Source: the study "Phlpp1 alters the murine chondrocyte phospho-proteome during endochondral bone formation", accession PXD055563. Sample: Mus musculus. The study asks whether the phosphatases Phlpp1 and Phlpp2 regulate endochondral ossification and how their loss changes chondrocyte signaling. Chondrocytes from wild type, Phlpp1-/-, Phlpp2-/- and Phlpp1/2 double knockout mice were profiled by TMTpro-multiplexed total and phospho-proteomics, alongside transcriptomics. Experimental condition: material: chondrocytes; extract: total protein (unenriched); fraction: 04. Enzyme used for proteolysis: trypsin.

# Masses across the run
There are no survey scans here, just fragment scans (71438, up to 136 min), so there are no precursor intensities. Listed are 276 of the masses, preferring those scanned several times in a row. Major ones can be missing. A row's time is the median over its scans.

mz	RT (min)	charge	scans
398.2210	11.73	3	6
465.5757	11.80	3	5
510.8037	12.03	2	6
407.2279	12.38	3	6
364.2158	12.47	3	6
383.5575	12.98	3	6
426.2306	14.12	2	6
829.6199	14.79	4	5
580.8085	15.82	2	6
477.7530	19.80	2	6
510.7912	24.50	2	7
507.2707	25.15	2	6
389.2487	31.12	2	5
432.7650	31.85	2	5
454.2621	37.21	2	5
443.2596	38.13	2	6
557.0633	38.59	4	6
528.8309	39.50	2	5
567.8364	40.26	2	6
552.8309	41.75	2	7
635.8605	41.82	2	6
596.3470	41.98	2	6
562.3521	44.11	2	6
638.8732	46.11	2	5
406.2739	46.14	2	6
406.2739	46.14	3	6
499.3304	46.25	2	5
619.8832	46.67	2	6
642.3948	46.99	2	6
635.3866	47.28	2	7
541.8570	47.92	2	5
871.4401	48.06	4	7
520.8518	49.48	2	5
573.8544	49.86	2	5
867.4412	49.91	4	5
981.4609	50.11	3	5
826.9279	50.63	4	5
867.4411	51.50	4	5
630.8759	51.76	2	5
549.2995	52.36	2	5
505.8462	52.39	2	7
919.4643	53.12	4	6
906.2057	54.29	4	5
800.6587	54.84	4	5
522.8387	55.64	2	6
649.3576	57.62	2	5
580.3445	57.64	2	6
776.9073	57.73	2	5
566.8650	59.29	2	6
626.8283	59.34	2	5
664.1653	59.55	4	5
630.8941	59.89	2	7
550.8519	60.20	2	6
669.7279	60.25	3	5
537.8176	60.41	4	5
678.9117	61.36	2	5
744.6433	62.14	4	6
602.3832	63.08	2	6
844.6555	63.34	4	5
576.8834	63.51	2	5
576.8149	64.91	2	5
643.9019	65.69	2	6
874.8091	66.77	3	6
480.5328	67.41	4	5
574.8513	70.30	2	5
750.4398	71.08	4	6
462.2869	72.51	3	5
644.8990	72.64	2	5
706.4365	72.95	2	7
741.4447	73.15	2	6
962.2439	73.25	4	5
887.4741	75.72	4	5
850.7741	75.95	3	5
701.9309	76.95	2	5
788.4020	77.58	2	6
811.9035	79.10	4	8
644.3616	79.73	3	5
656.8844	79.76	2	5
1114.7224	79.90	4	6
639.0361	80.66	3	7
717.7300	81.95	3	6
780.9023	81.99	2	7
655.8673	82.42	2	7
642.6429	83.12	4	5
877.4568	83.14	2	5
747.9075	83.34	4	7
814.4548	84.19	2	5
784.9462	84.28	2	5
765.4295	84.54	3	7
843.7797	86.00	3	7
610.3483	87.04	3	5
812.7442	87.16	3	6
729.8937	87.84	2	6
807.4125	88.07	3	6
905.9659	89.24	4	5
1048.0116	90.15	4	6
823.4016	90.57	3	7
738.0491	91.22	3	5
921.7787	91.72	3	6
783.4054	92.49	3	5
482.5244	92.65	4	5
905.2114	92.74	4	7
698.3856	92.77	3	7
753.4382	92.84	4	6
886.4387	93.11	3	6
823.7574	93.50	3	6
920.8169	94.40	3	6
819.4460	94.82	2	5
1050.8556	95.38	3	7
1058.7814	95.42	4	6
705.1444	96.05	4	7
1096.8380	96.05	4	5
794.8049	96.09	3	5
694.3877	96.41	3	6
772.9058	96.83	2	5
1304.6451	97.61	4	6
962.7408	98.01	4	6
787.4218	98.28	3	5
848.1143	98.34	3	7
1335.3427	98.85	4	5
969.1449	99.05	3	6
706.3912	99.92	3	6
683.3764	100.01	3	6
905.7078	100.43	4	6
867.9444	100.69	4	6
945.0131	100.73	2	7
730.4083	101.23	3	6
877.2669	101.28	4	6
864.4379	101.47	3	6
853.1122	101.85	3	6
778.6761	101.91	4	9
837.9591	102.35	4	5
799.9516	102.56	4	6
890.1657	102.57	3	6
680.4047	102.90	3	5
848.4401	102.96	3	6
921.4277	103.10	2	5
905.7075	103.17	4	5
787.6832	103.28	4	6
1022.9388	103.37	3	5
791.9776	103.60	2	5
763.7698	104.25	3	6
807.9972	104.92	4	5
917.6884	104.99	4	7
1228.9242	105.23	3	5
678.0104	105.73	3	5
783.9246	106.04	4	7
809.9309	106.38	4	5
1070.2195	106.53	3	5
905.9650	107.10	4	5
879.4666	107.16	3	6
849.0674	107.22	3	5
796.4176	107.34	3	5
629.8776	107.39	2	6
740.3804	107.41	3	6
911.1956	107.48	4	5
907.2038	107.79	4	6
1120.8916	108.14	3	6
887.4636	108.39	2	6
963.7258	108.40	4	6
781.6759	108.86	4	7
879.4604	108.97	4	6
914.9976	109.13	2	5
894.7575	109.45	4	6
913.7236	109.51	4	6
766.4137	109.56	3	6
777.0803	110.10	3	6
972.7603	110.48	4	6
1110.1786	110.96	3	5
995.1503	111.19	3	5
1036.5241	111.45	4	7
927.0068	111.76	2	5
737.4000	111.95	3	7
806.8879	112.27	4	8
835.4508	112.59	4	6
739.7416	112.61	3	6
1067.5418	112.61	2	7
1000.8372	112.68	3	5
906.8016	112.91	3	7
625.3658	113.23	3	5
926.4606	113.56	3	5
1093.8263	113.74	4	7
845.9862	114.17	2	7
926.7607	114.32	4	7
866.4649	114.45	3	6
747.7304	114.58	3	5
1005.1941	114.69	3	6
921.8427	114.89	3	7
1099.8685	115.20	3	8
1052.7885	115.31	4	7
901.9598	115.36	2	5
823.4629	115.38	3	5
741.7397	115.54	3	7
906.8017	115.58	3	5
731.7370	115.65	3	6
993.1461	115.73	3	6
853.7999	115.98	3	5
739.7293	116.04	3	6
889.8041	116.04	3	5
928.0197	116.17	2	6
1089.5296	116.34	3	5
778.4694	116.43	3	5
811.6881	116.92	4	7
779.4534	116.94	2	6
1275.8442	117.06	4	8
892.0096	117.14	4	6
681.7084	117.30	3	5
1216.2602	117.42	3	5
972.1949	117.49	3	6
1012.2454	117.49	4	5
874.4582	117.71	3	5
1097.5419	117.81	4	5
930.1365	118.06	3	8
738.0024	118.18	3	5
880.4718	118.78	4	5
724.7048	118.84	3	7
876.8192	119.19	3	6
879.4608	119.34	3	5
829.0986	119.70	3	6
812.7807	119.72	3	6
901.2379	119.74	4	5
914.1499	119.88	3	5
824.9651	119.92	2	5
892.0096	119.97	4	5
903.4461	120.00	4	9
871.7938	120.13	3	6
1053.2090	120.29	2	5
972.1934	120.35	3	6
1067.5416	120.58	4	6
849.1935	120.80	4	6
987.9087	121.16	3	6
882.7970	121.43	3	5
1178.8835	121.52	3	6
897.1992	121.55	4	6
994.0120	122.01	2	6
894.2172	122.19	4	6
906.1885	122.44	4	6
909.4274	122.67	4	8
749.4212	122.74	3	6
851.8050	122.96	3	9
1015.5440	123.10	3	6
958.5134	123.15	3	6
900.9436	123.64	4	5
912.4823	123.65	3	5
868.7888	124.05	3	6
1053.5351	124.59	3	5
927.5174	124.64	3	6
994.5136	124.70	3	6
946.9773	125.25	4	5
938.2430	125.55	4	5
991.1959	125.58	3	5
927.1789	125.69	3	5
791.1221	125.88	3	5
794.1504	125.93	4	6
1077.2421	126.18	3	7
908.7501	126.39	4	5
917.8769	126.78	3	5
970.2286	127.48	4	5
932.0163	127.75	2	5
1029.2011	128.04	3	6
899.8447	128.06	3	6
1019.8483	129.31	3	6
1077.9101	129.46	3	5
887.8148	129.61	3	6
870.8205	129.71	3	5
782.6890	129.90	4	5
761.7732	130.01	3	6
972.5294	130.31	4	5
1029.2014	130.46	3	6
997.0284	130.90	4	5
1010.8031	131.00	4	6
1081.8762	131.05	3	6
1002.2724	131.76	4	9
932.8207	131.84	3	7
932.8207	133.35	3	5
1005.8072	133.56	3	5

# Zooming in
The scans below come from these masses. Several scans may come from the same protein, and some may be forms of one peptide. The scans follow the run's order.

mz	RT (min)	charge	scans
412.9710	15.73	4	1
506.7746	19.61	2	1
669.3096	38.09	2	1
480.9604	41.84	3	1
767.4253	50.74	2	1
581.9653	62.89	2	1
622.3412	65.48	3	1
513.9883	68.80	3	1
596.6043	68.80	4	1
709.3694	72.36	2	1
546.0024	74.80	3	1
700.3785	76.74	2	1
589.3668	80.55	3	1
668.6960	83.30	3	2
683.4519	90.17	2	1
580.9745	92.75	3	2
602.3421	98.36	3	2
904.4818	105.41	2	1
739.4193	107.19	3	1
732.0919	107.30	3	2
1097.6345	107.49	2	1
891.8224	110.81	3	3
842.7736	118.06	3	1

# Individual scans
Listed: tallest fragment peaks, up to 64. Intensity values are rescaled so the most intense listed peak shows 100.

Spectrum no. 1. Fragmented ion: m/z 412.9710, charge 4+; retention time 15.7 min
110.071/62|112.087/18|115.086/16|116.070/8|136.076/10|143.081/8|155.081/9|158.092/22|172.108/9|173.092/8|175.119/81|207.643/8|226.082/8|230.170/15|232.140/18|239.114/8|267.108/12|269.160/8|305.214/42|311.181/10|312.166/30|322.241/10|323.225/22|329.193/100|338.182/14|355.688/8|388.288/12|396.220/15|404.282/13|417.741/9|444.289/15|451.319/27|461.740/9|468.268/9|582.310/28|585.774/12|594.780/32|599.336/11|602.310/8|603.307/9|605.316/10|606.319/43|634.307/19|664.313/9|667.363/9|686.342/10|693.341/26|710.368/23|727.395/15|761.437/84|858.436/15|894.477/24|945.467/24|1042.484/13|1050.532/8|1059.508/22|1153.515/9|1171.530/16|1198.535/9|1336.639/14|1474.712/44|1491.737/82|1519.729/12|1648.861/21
Top hit: [+304.2071]-RENSMQNRPGR
ID confidence: almost certain, 99%
Protein: Tudor domain-containing protein 3 (Tdrd3, Q91W18)
Peak assignments: {"112.087": "imm. R-17", "158.092": "y1-17", "175.119": "y1", "232.140": "y2", "305.214": "cleaved tag", "311.181": "y3-18", "312.166": "y3-17", "329.193": "y3", "355.688": "y6-17^2", "396.220": "b4^2", "461.740": "b5^2", "468.268": "y4-17", "582.310": "y5-17", "585.774": "y10-18^2", "594.780": "y10^2", "599.336": "y5", "710.368": "y6-17", "727.395": "y6", "858.436": "y7", "945.467": "y8", "1042.484": "y9-17", "1050.532": "b6", "1059.508": "y9", "1171.530": "y10-17", "1648.861": "prec"}

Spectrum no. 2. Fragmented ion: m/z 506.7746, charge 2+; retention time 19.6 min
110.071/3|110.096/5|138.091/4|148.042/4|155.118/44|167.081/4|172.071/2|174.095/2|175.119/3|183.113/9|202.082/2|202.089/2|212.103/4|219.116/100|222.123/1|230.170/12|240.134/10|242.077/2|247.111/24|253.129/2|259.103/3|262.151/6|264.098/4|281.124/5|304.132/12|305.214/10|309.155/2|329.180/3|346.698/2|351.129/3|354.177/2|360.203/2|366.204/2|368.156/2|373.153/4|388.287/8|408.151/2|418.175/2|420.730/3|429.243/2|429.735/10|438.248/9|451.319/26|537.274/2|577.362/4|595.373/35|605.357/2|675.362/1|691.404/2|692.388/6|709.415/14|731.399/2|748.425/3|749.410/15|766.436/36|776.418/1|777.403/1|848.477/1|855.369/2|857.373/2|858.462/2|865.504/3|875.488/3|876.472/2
Top hit: M[+15.9949]VGNSGK[+304.2071]
ID confidence: almost certain, 99%
Protein: Protein-L-isoaspartate(D-aspartate) O-methyltransferase (Pcmt1, P23506)
Peak assignments: {"172.071": "int(GN)", "183.113": "b2-64", "202.082": "int(NS)", "219.116": "a2", "240.134": "b3-64", "247.111": "b2", "259.103": "int(GNS)", "304.132": "b3", "305.214": "cleaved tag", "346.698": "y4-17^2", "354.177": "b4-64", "418.175": "b4", "451.319": "y1", "577.362": "y3-18", "595.373": "y3", "691.404": "y4-18", "692.388": "y4-17", "709.415": "y4", "748.425": "y5-18", "749.410": "y5-17", "766.436": "y5", "848.477": "y6-17", "865.504": "y6"}

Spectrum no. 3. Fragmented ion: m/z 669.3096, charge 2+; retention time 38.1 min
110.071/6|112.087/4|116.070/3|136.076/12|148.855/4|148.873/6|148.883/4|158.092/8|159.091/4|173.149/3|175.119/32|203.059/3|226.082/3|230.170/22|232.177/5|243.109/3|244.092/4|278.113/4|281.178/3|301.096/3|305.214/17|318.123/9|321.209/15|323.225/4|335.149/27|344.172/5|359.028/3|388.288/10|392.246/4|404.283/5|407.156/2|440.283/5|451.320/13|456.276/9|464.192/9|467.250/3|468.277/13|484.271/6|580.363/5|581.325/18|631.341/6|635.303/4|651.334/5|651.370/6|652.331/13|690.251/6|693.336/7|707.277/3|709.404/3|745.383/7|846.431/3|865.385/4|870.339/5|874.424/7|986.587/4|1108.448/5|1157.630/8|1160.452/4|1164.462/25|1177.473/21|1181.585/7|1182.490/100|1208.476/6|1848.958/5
Top hit: [+304.2071]-YYNEEC[+57.0215]R
ID confidence: almost certain, 99%
Protein: Poly(ADP-ribose) glycohydrolase (Parg, O88622)
Peak assignments: {"112.087": "imm. R-17", "136.076": "imm. Y", "158.092": "y1-17", "175.119": "y1", "305.214": "cleaved tag", "318.123": "y2-17", "335.149": "y2", "407.156": "int(YNE)", "440.283": "a1", "464.192": "y3", "468.277": "b1", "631.341": "b2", "690.251": "y5-17", "707.277": "y5", "745.383": "b3", "846.431": "a4", "870.339": "y6", "874.424": "b4"}

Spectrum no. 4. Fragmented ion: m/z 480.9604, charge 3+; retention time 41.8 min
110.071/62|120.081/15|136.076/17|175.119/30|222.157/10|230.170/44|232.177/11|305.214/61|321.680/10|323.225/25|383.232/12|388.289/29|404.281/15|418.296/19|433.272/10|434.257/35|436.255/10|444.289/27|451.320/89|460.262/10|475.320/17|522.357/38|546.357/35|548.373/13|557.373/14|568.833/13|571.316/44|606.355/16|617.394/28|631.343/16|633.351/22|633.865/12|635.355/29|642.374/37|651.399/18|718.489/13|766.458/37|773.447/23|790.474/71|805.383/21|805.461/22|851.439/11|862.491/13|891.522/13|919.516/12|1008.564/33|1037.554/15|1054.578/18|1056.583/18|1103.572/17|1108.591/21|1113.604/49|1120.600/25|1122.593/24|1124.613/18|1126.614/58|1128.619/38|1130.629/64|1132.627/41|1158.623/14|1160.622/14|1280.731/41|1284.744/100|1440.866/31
Top hit: [+304.2071]-RLTDEAK[+304.2071]
ID confidence: highly likely, 90%
Protein: Lymphokine-activated killer T-cell-originated protein kinase (Pbk, Q9JJ78)
Peak assignments: {"305.214": "cleaved tag", "451.320": "y1", "460.262": "b5^2", "522.357": "y2", "557.373": "b2-17", "651.399": "y3", "773.447": "b4-17", "790.474": "b4", "891.522": "a5", "919.516": "b5", "1440.866": "prec"}

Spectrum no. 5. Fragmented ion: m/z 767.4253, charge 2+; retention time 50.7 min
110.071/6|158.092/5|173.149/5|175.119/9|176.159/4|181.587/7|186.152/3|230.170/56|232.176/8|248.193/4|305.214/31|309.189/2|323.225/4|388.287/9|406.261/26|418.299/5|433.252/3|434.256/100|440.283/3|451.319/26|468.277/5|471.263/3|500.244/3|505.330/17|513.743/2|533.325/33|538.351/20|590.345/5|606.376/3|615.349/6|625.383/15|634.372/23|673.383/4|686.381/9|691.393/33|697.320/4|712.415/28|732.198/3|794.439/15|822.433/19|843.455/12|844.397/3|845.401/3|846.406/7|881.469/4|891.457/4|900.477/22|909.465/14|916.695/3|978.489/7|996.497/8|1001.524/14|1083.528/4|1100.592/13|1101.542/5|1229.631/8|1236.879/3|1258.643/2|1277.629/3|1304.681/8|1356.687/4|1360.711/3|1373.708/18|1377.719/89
Top hit: [+304.2071]-EVTGMSSSK[+304.2071]
ID confidence: almost certain, 99%
Protein: Translation initiation factor eIF2B subunit delta (Eif2b4, Q61749)
Peak assignments: {"305.214": "cleaved tag", "406.261": "a1", "434.256": "b1", "451.319": "y1", "505.330": "a2", "533.325": "b2", "538.351": "y2", "606.376": "a3", "625.383": "y3", "634.372": "b3", "673.383": "b4-18", "691.393": "b4", "712.415": "y4", "794.439": "a5", "822.433": "b5", "843.455": "y5", "881.469": "a6", "891.457": "b6-18", "900.477": "y6", "909.465": "b6", "978.489": "b7-18", "996.497": "b7", "1001.524": "y7", "1083.528": "b8", "1100.592": "y8"}

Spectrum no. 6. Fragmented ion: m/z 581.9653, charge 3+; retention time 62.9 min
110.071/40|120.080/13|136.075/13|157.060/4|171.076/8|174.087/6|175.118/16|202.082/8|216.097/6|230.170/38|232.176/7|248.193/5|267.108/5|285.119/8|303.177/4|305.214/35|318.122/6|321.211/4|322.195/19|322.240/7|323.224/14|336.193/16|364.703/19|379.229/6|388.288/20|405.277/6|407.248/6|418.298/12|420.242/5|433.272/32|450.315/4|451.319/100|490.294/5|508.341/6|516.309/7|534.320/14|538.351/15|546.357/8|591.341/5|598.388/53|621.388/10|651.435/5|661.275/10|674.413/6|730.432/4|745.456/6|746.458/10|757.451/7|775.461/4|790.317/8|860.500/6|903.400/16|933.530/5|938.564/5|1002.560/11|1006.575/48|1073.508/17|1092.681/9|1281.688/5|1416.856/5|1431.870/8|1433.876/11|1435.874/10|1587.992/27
Top hit: [+304.2071]-QTHGILEYYC[+57.0215]R
ID confidence: almost certain, 99%
Protein: Probable ATP-dependent RNA helicase DDX41 (Ddx41, Q91VN6)
Peak assignments: {"110.071": "imm. H", "136.075": "imm. Y", "175.118": "y1", "305.214": "cleaved tag", "318.122": "y2-17", "336.193": "b3^2", "364.703": "b4^2", "405.277": "a1", "433.272": "b1", "516.309": "b2-18", "534.320": "b2", "661.275": "y4", "790.317": "y5", "903.400": "y6", "1073.508": "y8"}

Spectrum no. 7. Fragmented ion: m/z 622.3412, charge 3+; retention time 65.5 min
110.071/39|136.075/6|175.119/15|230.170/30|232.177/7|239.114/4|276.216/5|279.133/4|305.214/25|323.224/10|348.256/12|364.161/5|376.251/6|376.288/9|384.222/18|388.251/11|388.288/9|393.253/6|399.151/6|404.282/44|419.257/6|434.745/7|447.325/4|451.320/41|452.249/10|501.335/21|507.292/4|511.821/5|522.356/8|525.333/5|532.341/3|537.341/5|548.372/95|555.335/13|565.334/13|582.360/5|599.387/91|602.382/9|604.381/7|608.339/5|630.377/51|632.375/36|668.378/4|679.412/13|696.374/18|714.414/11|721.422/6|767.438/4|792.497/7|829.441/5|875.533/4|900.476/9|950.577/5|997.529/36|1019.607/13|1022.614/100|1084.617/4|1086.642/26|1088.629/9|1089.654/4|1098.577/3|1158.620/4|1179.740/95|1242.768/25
Top hit: [+304.2071]-VPEHTPADDPTLLR
ID confidence: almost certain, 99%
Protein: Translation initiation factor eIF2B subunit delta (Eif2b4, Q61749)
Peak assignments: {"110.071": "imm. H", "175.119": "y1", "305.214": "cleaved tag", "364.161": "int(PEH)", "376.288": "a1", "384.222": "b4^2", "399.151": "int(PADD)", "404.282": "b1", "434.745": "b5^2", "501.335": "b2", "582.360": "y5-17", "599.387": "y5", "602.382": "a3", "630.377": "b3", "714.414": "y6", "767.438": "b4", "829.441": "y7", "900.476": "y8", "997.529": "y9", "1098.577": "y10"}

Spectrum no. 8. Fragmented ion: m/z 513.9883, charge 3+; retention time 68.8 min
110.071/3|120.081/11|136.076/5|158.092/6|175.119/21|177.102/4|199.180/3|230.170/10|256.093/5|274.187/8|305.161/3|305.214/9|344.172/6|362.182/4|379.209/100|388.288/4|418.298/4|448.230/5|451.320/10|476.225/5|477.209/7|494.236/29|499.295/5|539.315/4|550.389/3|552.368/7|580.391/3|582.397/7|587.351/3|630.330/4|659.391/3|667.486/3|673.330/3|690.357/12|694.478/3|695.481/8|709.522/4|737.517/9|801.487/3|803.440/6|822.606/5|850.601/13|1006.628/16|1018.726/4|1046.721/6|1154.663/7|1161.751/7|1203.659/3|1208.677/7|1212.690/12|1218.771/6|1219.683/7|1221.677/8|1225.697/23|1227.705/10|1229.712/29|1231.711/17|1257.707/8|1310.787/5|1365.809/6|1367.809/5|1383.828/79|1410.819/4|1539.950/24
Top hit: [+304.2071]-K[+304.2071]LPVN[+0.9840]GFR
ID confidence: almost certain, 99%
Protein: DNA topoisomerase 2-beta (Top2b, Q64511)
Peak assignments: {"120.081": "imm. F", "158.092": "y1-17", "175.119": "y1", "305.161": "y2-17", "305.214": "cleaved tag", "362.182": "y3-17", "379.209": "y3", "476.225": "y4-18", "477.209": "y4-17", "494.236": "y4", "673.330": "y6-17", "690.357": "y6", "709.522": "a1", "737.517": "b1", "803.440": "y7", "822.606": "a2", "850.601": "b2", "1018.726": "a4", "1046.721": "b4", "1161.751": "b5", "1218.771": "b6", "1539.950": "prec"}

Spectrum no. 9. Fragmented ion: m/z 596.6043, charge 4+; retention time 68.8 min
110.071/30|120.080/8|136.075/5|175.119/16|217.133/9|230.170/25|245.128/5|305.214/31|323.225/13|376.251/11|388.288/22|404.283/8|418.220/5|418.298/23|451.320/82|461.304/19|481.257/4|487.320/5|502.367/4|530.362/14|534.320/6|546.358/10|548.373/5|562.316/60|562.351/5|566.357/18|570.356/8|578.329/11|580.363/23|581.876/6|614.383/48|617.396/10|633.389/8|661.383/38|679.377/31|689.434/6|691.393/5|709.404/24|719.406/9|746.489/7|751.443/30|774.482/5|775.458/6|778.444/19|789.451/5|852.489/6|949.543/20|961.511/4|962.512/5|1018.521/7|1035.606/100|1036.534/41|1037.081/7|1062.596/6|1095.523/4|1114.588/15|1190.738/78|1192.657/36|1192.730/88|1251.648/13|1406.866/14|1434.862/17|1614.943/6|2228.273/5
Top hit: [+304.2071]-AGEVPK[+304.2071]PFPTHYK[+304.2071]
ID confidence: almost certain, 99%
Protein: Poly(ADP-ribose) glycohydrolase (Parg, O88622)
Peak assignments: {"110.071": "imm. H", "120.080": "imm. F", "136.075": "imm. Y", "305.214": "cleaved tag", "376.251": "b1", "451.320": "y1", "534.320": "a3", "562.316": "b3", "614.383": "y2", "633.389": "a4", "661.383": "b4", "751.443": "y3", "774.482": "int(PK[+304.2071]PF)", "852.489": "y4", "949.543": "y5", "1190.738": "b6", "1406.866": "a8", "1434.862": "b8", "1614.943": "b10-18"}

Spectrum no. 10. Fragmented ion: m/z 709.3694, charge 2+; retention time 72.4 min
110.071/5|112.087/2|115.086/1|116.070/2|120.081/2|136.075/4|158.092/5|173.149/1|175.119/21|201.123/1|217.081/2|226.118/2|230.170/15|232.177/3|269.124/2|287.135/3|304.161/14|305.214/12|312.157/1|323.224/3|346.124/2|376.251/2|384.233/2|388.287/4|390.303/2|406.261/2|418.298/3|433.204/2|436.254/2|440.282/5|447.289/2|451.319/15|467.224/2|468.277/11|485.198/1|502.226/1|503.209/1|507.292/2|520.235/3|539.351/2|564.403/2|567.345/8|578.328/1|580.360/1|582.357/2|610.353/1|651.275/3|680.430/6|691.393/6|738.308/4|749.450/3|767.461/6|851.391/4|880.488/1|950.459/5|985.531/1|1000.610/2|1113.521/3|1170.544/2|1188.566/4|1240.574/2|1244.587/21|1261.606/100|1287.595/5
Top hit: [+304.2071]-YVLSMSEER
ID confidence: almost certain, 99%
Protein: Probable ATP-dependent RNA helicase DDX41 (Ddx41, Q91VN6)
Peak assignments: {"112.087": "imm. R-17", "136.075": "imm. Y", "158.092": "y1-17", "175.119": "y1", "287.135": "y2-17", "304.161": "y2", "305.214": "cleaved tag", "346.124": "int(SEE)", "433.204": "y3", "440.282": "a1", "467.224": "y8-17^2", "468.277": "b1", "502.226": "y4-18", "503.209": "y4-17", "520.235": "y4", "539.351": "a2", "567.345": "b2", "651.275": "y5", "680.430": "b3", "738.308": "y6", "749.450": "b4-18", "767.461": "b4", "851.391": "y7", "880.488": "b5-18", "950.459": "y8", "985.531": "b6"}

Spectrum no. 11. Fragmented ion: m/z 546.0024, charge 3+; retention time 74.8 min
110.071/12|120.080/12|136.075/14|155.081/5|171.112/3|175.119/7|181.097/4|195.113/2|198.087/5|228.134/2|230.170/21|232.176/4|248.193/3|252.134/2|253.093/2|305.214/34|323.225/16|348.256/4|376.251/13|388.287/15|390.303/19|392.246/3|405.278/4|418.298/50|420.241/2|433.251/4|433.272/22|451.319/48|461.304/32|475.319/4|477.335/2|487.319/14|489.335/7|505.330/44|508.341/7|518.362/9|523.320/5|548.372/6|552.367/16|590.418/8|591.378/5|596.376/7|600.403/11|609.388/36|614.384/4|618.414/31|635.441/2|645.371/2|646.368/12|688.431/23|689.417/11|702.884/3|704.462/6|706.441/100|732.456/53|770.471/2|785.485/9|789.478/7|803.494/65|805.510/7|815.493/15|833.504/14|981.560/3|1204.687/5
Top hit: [+304.2071]-ISLNTPPGTK[+304.2071]
ID confidence: almost certain, 99%
Protein: Tudor domain-containing protein 3 (Tdrd3, Q91W18)
Peak assignments: {"155.081": "int(PG)", "195.113": "int(PP)", "228.134": "int(LN)", "252.134": "int(PPG)", "305.214": "cleaved tag", "390.303": "a1", "418.298": "b1", "451.319": "y1", "477.335": "a2", "487.319": "b2-18", "505.330": "b2", "552.367": "y2", "590.418": "a3", "591.378": "y3-18", "600.403": "b3-18", "609.388": "y3", "618.414": "b3", "688.431": "y4-18", "689.417": "y4-17", "704.462": "a4", "706.441": "y4", "732.456": "b4", "785.485": "y5-18", "803.494": "y5", "805.510": "a5", "815.493": "b5-18", "833.504": "b5"}

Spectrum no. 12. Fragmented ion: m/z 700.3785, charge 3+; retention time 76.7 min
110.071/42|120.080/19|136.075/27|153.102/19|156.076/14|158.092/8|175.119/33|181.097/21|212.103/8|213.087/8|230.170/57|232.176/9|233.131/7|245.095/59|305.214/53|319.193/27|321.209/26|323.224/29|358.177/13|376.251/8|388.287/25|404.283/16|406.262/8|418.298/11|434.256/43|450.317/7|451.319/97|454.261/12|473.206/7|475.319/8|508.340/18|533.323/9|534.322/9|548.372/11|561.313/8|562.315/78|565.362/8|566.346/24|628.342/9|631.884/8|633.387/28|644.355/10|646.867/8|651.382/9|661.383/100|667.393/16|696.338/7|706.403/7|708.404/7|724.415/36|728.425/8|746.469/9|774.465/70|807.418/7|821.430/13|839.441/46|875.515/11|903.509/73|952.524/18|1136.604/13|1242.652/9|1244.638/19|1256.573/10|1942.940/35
Top hit: [+304.2071]-EQVLEPM[+15.9949]LN[+0.9840]GTDK[+304.2071]
ID confidence: more likely than not, 75%
Close rivals: [+304.2071]-EQVLEP[+15.9949]MLN[+0.9840]GTDK[+304.2071], less likely, 20%
The peaks do not settle the modification site.
Protein: DNA topoisomerase 2-beta (Top2b, Q64511)
Peak assignments under the best match: {"245.095": "int(PM[+15.9949])", "305.214": "cleaved tag", "358.177": "int(PM[+15.9949]L)", "406.262": "a1", "434.256": "b1", "451.319": "y1", "473.206": "int(PM[+15.9949]LN[+0.9840])", "534.322": "a2", "562.315": "b2", "566.346": "y2", "633.387": "a3", "644.355": "b3-17", "661.383": "b3", "667.393": "y3", "706.403": "y4-18", "724.415": "y4", "746.469": "a4", "774.465": "b4", "821.430": "y5-18", "839.441": "y5", "875.515": "a5", "903.509": "b5", "952.524": "y6"}

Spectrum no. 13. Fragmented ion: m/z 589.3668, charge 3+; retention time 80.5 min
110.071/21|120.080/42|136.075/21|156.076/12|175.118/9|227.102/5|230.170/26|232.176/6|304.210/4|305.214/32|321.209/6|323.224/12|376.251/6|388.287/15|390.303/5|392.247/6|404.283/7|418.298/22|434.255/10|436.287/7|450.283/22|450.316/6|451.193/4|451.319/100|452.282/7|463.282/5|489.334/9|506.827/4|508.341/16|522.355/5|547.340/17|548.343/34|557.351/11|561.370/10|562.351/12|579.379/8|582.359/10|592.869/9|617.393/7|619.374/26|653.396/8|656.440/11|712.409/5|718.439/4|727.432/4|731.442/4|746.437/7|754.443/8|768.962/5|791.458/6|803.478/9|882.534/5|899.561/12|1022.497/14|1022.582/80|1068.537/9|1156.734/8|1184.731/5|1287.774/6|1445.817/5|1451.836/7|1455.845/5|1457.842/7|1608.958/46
Top hit: [+304.2071]-RIVPEITAMK[+304.2071]
ID confidence: almost certain, 98%
Protein: DNA topoisomerase 2-beta (Top2b, Q64511)
Peak assignments: {"305.214": "cleaved tag", "450.283": "b5^2", "451.319": "y1", "506.827": "b6^2", "548.343": "b7-18^2", "557.351": "b7^2", "582.359": "y2", "592.869": "b8^2", "653.396": "y3", "656.440": "b3-17", "754.443": "y4", "882.534": "b5-17", "899.561": "b5", "1156.734": "a8", "1184.731": "b8", "1287.774": "y9-18"}

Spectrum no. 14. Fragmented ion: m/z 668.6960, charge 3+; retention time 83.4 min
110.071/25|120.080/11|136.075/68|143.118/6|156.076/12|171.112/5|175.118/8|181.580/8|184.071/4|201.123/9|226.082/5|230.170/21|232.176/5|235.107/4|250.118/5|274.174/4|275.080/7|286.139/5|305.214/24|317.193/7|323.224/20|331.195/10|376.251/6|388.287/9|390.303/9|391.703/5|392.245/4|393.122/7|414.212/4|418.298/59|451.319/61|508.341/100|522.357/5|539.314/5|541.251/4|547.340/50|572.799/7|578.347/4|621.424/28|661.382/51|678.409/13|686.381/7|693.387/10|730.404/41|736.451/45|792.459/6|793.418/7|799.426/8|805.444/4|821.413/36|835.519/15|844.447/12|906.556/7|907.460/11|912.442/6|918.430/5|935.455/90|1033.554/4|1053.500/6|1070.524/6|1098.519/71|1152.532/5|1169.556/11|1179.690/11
Top hit: [+304.2071]-LENC[+57.0215]NYAVDLGK[+304.2071]
ID confidence: almost certain, 99%
Protein: Plastin-2 (Lcp1, Q61233)
Peak assignments: {"136.075": "imm. Y", "143.118": "int(AV-28)", "171.112": "int(AV)", "235.107": "int(YA)", "275.080": "int(NC[+57.0215])", "286.139": "int(AVD)", "305.214": "cleaved tag", "390.303": "a1", "418.298": "b1", "451.319": "y1", "508.341": "y2", "547.340": "b2", "621.424": "y3", "661.382": "b3", "736.451": "y4", "793.418": "a4", "821.413": "b4", "835.519": "y5", "906.556": "y6", "907.460": "a5", "918.430": "b5-17", "935.455": "b5", "1070.524": "a6", "1098.519": "b6", "1152.532": "b7-17", "1169.556": "b7"}

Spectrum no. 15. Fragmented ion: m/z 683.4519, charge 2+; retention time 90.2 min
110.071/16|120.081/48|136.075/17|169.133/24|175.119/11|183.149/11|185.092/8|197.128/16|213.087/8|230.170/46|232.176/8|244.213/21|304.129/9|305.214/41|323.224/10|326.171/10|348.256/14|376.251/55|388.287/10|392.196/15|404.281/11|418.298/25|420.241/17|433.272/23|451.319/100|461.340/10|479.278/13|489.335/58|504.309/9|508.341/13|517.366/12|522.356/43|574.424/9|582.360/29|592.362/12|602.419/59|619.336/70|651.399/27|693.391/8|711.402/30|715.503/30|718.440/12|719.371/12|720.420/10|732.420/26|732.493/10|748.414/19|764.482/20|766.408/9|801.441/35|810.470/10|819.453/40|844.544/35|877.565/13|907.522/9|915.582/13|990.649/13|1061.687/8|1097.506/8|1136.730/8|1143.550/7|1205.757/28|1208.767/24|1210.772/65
Top hit: [+304.2071]-ALLLEAK[+304.2071]
ID confidence: almost certain, 99%
Protein: Probable ATP-dependent RNA helicase DDX41 (Ddx41, Q91VN6)
Peak assignments: {"305.214": "cleaved tag", "348.256": "a1", "376.251": "b1", "451.319": "y1", "461.340": "a2", "489.335": "b2", "522.356": "y2", "574.424": "a3", "602.419": "b3", "651.399": "y3", "715.503": "b4", "764.482": "y4", "844.544": "b5", "877.565": "y5", "915.582": "b6", "990.649": "y6"}

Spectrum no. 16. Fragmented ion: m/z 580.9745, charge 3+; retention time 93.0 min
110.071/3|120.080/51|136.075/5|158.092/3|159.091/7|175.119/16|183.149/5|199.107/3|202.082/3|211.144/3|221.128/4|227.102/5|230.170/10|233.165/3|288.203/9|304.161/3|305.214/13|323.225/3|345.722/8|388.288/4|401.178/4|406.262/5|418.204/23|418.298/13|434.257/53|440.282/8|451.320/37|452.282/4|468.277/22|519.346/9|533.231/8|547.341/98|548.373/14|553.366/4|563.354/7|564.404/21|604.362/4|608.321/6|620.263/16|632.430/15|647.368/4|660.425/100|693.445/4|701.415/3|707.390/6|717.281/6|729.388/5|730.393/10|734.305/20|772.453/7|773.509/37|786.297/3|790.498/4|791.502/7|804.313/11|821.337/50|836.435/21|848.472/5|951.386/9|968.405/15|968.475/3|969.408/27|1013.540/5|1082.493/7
Top hit: [+304.2071]-ELILFSNSDNER
ID confidence: almost certain, 99%
Protein: DNA topoisomerase 2-beta (Top2b, Q64511) (or a close relative)
Peak assignments: {"120.080": "imm. F", "158.092": "y1-17", "175.119": "y1", "202.082": "int(SN)", "304.161": "y2", "305.214": "cleaved tag", "401.178": "y3-17", "406.262": "a1", "418.204": "y3", "434.257": "b1", "519.346": "a2", "533.231": "y4", "547.341": "b2", "620.263": "y5", "632.430": "a3", "660.425": "b3", "717.281": "y6-17", "734.305": "y6", "773.509": "b4", "804.313": "y7-17", "821.337": "y7", "951.386": "y8-17", "968.405": "y8"}

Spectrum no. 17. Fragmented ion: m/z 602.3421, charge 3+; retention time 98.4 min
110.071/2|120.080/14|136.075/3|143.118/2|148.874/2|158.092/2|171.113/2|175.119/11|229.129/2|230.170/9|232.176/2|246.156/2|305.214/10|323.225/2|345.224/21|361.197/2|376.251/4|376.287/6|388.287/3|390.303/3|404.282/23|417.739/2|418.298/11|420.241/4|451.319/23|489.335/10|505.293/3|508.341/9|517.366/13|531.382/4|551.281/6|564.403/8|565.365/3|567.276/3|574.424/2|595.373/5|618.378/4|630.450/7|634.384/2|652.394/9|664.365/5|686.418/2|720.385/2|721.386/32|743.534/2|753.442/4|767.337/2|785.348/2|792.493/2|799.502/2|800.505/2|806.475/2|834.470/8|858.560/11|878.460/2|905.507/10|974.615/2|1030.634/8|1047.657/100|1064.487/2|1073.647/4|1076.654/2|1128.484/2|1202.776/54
Top hit: [+304.2071]-DMIGIAFTGSGK[+304.2071]
ID confidence: almost certain, 99%
Protein: Probable ATP-dependent RNA helicase DDX41 (Ddx41, Q91VN6)
Peak assignments: {"120.080": "imm. F", "305.214": "cleaved tag", "420.241": "b1", "451.319": "y1", "508.341": "y2", "551.281": "b2", "595.373": "y3", "634.384": "y4-18", "652.394": "y4", "664.365": "b3", "721.386": "b4", "753.442": "y5", "806.475": "a5", "834.470": "b5", "905.507": "b6"}
Probably co-isolated: [+304.2071]-VILLDVAR [z=2] - y1 175.119, y2 246.156, y3 345.224, b2 517.366, b3 630.450, y6 686.418, b4 743.534, y7 799.502, b5 858.560

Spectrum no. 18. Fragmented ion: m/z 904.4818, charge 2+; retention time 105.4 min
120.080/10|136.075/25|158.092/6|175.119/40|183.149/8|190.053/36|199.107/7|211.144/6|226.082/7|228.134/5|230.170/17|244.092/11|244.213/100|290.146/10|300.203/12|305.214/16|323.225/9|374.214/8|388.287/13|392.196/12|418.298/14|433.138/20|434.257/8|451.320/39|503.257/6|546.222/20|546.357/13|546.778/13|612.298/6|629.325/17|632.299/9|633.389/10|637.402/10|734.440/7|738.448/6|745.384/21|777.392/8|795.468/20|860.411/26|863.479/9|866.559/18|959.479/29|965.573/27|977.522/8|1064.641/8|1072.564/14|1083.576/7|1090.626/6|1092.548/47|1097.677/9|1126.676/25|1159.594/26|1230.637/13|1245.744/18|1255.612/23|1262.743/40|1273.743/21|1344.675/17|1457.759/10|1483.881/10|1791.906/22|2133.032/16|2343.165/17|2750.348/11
Top hit: [+42.0106]-M[+15.9949]ENIPTVGLGTWK[+304.2071]
ID confidence: almost certain, 99%
Protein: 1,5-anhydro-D-fructose reductase (Akr1e2, Q9DCT1)
Peak assignments: {"190.053": "b1", "228.134": "int(GLG)", "305.214": "cleaved tag", "433.138": "b3", "451.320": "y1", "546.222": "b4", "637.402": "y2", "738.448": "y3", "795.468": "y4", "965.573": "y6", "1064.641": "y7", "1262.743": "y9"}
Probably co-isolated: [+304.2071]-LQSTENDYINASLVDIEEAQR [z=3] - y1 175.119, y3 374.214, y4 503.257, b2 546.357, y5 632.299, b3 633.389, b4 734.440, y6 745.384, y7 860.411, b5 863.479, y8 959.479, b6 977.522, y9 1072.564, b7 1092.548, y10 1159.594, y11 1230.637, b8 1255.612, y12 1344.675, y13 1457.759

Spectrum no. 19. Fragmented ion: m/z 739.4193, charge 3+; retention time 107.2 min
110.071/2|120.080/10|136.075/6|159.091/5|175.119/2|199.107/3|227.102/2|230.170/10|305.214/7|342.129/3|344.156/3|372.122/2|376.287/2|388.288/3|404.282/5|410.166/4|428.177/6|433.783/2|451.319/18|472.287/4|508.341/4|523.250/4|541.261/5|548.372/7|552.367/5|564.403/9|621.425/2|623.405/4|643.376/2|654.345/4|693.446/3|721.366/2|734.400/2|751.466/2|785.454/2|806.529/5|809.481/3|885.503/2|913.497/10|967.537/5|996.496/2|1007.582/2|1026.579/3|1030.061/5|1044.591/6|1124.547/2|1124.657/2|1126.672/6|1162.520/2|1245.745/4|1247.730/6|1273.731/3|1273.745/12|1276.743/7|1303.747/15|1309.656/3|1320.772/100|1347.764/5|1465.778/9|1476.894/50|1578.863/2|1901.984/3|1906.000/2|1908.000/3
Top hit: [+304.2071]-VYALPEDLVEVNPK[+304.2071] with a sodium ion in place of a proton (+21.982 Da); the site is not settled
ID confidence: about even, 40%
Protein: Plastin-2 (Lcp1, Q61233), if the peptide is right
Peak assignments: {"136.075": "imm. Y", "305.214": "cleaved tag", "376.287": "a1", "404.282": "b1", "451.319": "y1", "548.372": "y2", "751.466": "b4", "1124.657": "y7", "1465.778": "y10", "1578.863": "y11"}

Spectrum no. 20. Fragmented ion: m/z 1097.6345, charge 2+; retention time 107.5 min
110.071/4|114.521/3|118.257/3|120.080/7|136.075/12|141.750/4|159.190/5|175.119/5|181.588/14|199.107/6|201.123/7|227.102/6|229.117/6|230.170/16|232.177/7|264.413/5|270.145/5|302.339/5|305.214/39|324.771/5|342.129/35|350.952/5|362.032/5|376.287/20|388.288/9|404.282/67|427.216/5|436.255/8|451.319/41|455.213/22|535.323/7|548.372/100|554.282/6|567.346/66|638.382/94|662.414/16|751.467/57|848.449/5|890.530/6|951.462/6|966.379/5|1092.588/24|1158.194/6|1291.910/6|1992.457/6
Top hit: [+304.2071]-VYALPEDLVEVNPK[+304.2071]
ID confidence: almost certain, 99%
Protein: Plastin-2 (Lcp1, Q61233)
Peak assignments: {"136.075": "imm. Y", "199.107": "int(PE-28)", "201.123": "int(DL-28)", "227.102": "int(PE)", "229.117": "int(DL)", "305.214": "cleaved tag", "342.129": "int(PED)", "376.287": "a1", "404.282": "b1", "451.319": "y1", "455.213": "int(LPED)", "548.372": "y2", "554.282": "int(PEDLV)", "567.346": "b2", "638.382": "b3", "662.414": "y3", "751.467": "b4", "890.530": "y5", "1092.588": "b7"}

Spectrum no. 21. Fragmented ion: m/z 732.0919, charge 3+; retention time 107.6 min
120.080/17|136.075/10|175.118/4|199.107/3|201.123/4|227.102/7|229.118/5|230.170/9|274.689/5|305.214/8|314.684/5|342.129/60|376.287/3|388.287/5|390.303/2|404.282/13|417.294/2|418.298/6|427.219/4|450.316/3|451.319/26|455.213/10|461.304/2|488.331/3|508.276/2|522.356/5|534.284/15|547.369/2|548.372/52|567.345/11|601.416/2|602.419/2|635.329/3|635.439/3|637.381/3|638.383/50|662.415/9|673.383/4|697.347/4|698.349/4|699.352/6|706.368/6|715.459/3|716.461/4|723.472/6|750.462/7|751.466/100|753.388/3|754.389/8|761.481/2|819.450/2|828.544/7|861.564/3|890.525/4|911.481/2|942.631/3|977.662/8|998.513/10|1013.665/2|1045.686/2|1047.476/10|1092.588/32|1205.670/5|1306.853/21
Same neutral mass as scan 20, in a different charge state and at about the same time. Shared peaks include that scan's b2, b3, b4, b7, y1, y2, y3 and y5.
Top hit: [+304.2071]-VYALPEDLVEVNPK[+304.2071]
ID confidence: almost certain, 99%
Protein: Plastin-2 (Lcp1, Q61233)
Peak assignments: {"136.075": "imm. Y", "199.107": "int(PE-28)", "201.123": "int(DL-28)", "227.102": "int(PE)", "229.118": "int(DL)", "274.689": "y2^2", "305.214": "cleaved tag", "342.129": "int(PED)", "376.287": "a1", "404.282": "b1", "451.319": "y1", "455.213": "int(LPED)", "548.372": "y2", "567.345": "b2", "638.383": "b3", "662.415": "y3", "723.472": "a4", "751.466": "b4", "761.481": "y4", "890.525": "y5", "1092.588": "b7", "1205.670": "b8"}

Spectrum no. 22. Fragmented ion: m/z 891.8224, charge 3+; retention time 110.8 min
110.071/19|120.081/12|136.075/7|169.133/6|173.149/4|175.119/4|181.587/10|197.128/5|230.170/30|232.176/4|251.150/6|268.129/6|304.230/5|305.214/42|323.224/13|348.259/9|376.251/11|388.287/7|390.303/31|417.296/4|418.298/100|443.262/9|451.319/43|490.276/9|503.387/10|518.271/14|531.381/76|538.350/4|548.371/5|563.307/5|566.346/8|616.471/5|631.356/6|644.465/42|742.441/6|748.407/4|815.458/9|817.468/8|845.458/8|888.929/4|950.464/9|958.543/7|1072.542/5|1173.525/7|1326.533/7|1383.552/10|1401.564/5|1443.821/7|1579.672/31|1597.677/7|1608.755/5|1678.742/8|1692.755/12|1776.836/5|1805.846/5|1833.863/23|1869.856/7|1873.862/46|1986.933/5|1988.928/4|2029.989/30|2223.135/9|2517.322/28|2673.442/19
Top hit: [+304.2071]-LILPVGPAGGNQMLEQYDK[+304.2071] with a sodium ion in place of a proton (+21.982 Da); the site is not settled
ID confidence: about even, 40%
Protein: Protein-L-isoaspartate(D-aspartate) O-methyltransferase (Pcmt1, P23506), if the peptide is right
Peak assignments: {"136.075": "imm. Y", "169.133": "int(PV-28)", "197.128": "int(PV)", "305.214": "cleaved tag", "390.303": "a1", "418.298": "b1", "451.319": "y1", "503.387": "a2", "531.381": "b2", "566.346": "y2", "616.471": "a3", "644.465": "b3", "888.929": "y13^2", "1608.755": "y11", "1776.836": "y13", "1833.863": "y14", "2029.989": "y16", "2223.135": "b18", "2673.442": "prec"}

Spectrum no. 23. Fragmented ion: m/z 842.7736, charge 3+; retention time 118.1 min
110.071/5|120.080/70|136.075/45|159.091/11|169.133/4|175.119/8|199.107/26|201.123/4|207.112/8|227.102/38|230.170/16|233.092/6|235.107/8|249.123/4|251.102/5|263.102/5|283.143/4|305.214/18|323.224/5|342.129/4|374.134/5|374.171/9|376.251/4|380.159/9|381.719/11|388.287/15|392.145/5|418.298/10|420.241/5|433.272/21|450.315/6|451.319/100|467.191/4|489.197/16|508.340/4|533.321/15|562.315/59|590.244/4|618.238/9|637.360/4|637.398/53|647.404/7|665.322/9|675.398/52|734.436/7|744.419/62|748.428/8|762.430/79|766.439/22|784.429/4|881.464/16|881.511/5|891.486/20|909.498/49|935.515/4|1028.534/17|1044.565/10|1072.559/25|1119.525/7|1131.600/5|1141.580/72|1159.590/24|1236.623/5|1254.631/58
Top hit: [+304.2071]-QELSFYSIPEFDEWK[+304.2071]
ID confidence: almost certain, 99%
Protein: DNA topoisomerase 2-beta (Top2b, Q64511)
Peak assignments: {"120.080": "imm. F", "136.075": "imm. Y", "159.091": "imm. W", "199.107": "int(PE-28)", "201.123": "int(LS)", "207.112": "int(SF-28)", "227.102": "int(PE)", "233.092": "int(YS-18)", "235.107": "int(SF)", "251.102": "int(YS)", "263.102": "int(FD)", "305.214": "cleaved tag", "374.134": "int(EFD-18)", "374.171": "int(PEF)", "392.145": "int(EFD)", "433.272": "b1", "451.319": "y1", "489.197": "int(PEFD)", "562.315": "b2", "618.238": "int(PEFDE)", "637.398": "y2", "647.404": "a3", "675.398": "b3", "734.436": "a4", "744.419": "b4-18", "748.428": "y3-18", "762.430": "b4", "766.439": "y3", "881.464": "y4", "891.486": "b5-18", "909.498": "b5", "1028.534": "y5", "1044.565": "a6", "1072.559": "b6", "1131.600": "a7", "1141.580": "b7-18", "1159.590": "b7", "1236.623": "y7-18", "1254.631": "y7"}

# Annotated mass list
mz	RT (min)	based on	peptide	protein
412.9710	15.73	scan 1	[+304.2071]-RENSMQNRPGR	Tdrd3
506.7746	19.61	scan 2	M[+15.9949]VGNSGK[+304.2071]	Pcmt1
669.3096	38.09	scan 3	[+304.2071]-YYNEEC[+57.0215]R	Parg
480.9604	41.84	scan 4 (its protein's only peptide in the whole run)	[+304.2071]-RLTDEAK[+304.2071]	Pbk (rests on one peptide)
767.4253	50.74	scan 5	[+304.2071]-EVTGMSSSK[+304.2071]	Eif2b4
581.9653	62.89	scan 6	[+304.2071]-QTHGILEYYC[+57.0215]R	Ddx41
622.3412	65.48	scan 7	[+304.2071]-VPEHTPADDPTLLR	Eif2b4
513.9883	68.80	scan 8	[+304.2071]-K[+304.2071]LPVN[+0.9840]GFR	Top2b
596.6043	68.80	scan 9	[+304.2071]-AGEVPK[+304.2071]PFPTHYK[+304.2071]	Parg
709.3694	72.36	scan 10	[+304.2071]-YVLSMSEER	Ddx41
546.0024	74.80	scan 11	[+304.2071]-ISLNTPPGTK[+304.2071]	Tdrd3
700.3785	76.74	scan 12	[+304.2071]-EQVLEPM[+15.9949]LN[+0.9840]GTDK[+304.2071] (site uncertain)	Top2b
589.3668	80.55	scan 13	[+304.2071]-RIVPEITAMK[+304.2071]	Top2b
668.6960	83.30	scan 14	[+304.2071]-LENC[+57.0215]NYAVDLGK[+304.2071]	Lcp1
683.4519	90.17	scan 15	[+304.2071]-ALLLEAK[+304.2071]	Ddx41
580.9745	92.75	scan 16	[+304.2071]-ELILFSNSDNER	Top2b (or a close relative)
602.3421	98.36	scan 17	[+304.2071]-DMIGIAFTGSGK[+304.2071]	Ddx41
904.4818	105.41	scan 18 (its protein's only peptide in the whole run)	[+42.0106]-M[+15.9949]ENIPTVGLGTWK[+304.2071]	Akr1e2 (rests on one peptide)
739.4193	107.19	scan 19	[+304.2071]-VYALPEDLVEVNPK[+304.2071] with a sodium ion in place of a proton (+21.982 Da); the site is not settled (only a guess)	Lcp1, if the peptide is right
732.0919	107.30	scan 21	[+304.2071]-VYALPEDLVEVNPK[+304.2071]	Lcp1
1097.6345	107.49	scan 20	[+304.2071]-VYALPEDLVEVNPK[+304.2071]	Lcp1
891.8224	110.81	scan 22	[+304.2071]-LILPVGPAGGNQMLEQYDK[+304.2071] and a sodium ion in place of a proton (+21.982 Da), position not fixed by the fragments (only a guess)	Pcmt1, if the peptide is right
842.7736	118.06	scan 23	[+304.2071]-QELSFYSIPEFDEWK[+304.2071]	Top2b

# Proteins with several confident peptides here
- Scans 1 and 11: 2 peptides of Tudor domain-containing protein 3 (Tdrd3, Q91W18). These scans cover residues 117-126 and 499-509 of its 743 residues.
- Scans 3 and 9: 2 peptides of Poly(ADP-ribose) glycohydrolase (Parg, O88622). These scans cover residues 484-496 and 928-934 of its 969 residues.
- Scans 5 and 7: 2 peptides of Translation initiation factor eIF2B subunit delta (Eif2b4, Q61749). These scans cover residues 144-157 and 284-292 of its 524 residues.
- Scans 6, 10, 15 and 17: 4 peptides of Probable ATP-dependent RNA helicase DDX41 (Ddx41, Q91VN6). These scans cover residues 151-159, 220-231, 272-282 and 550-556 of its 622 residues.
- Scans 8, 12, 13, 16 and 23: 5 peptides of DNA topoisomerase 2-beta (Top2b, Q64511). These scans cover residues 270-277, 594-608, 711-722, 946-958 and 1229-1238 of its 1612 residues. 1 of the peptides could also come from a close relative.
- Scans 14, 20 and 21: 2 peptides of Plastin-2 (Lcp1, Q61233). These scans cover residues 457-468 and 597-610 of its 627 residues. Scan 19 may belong here too.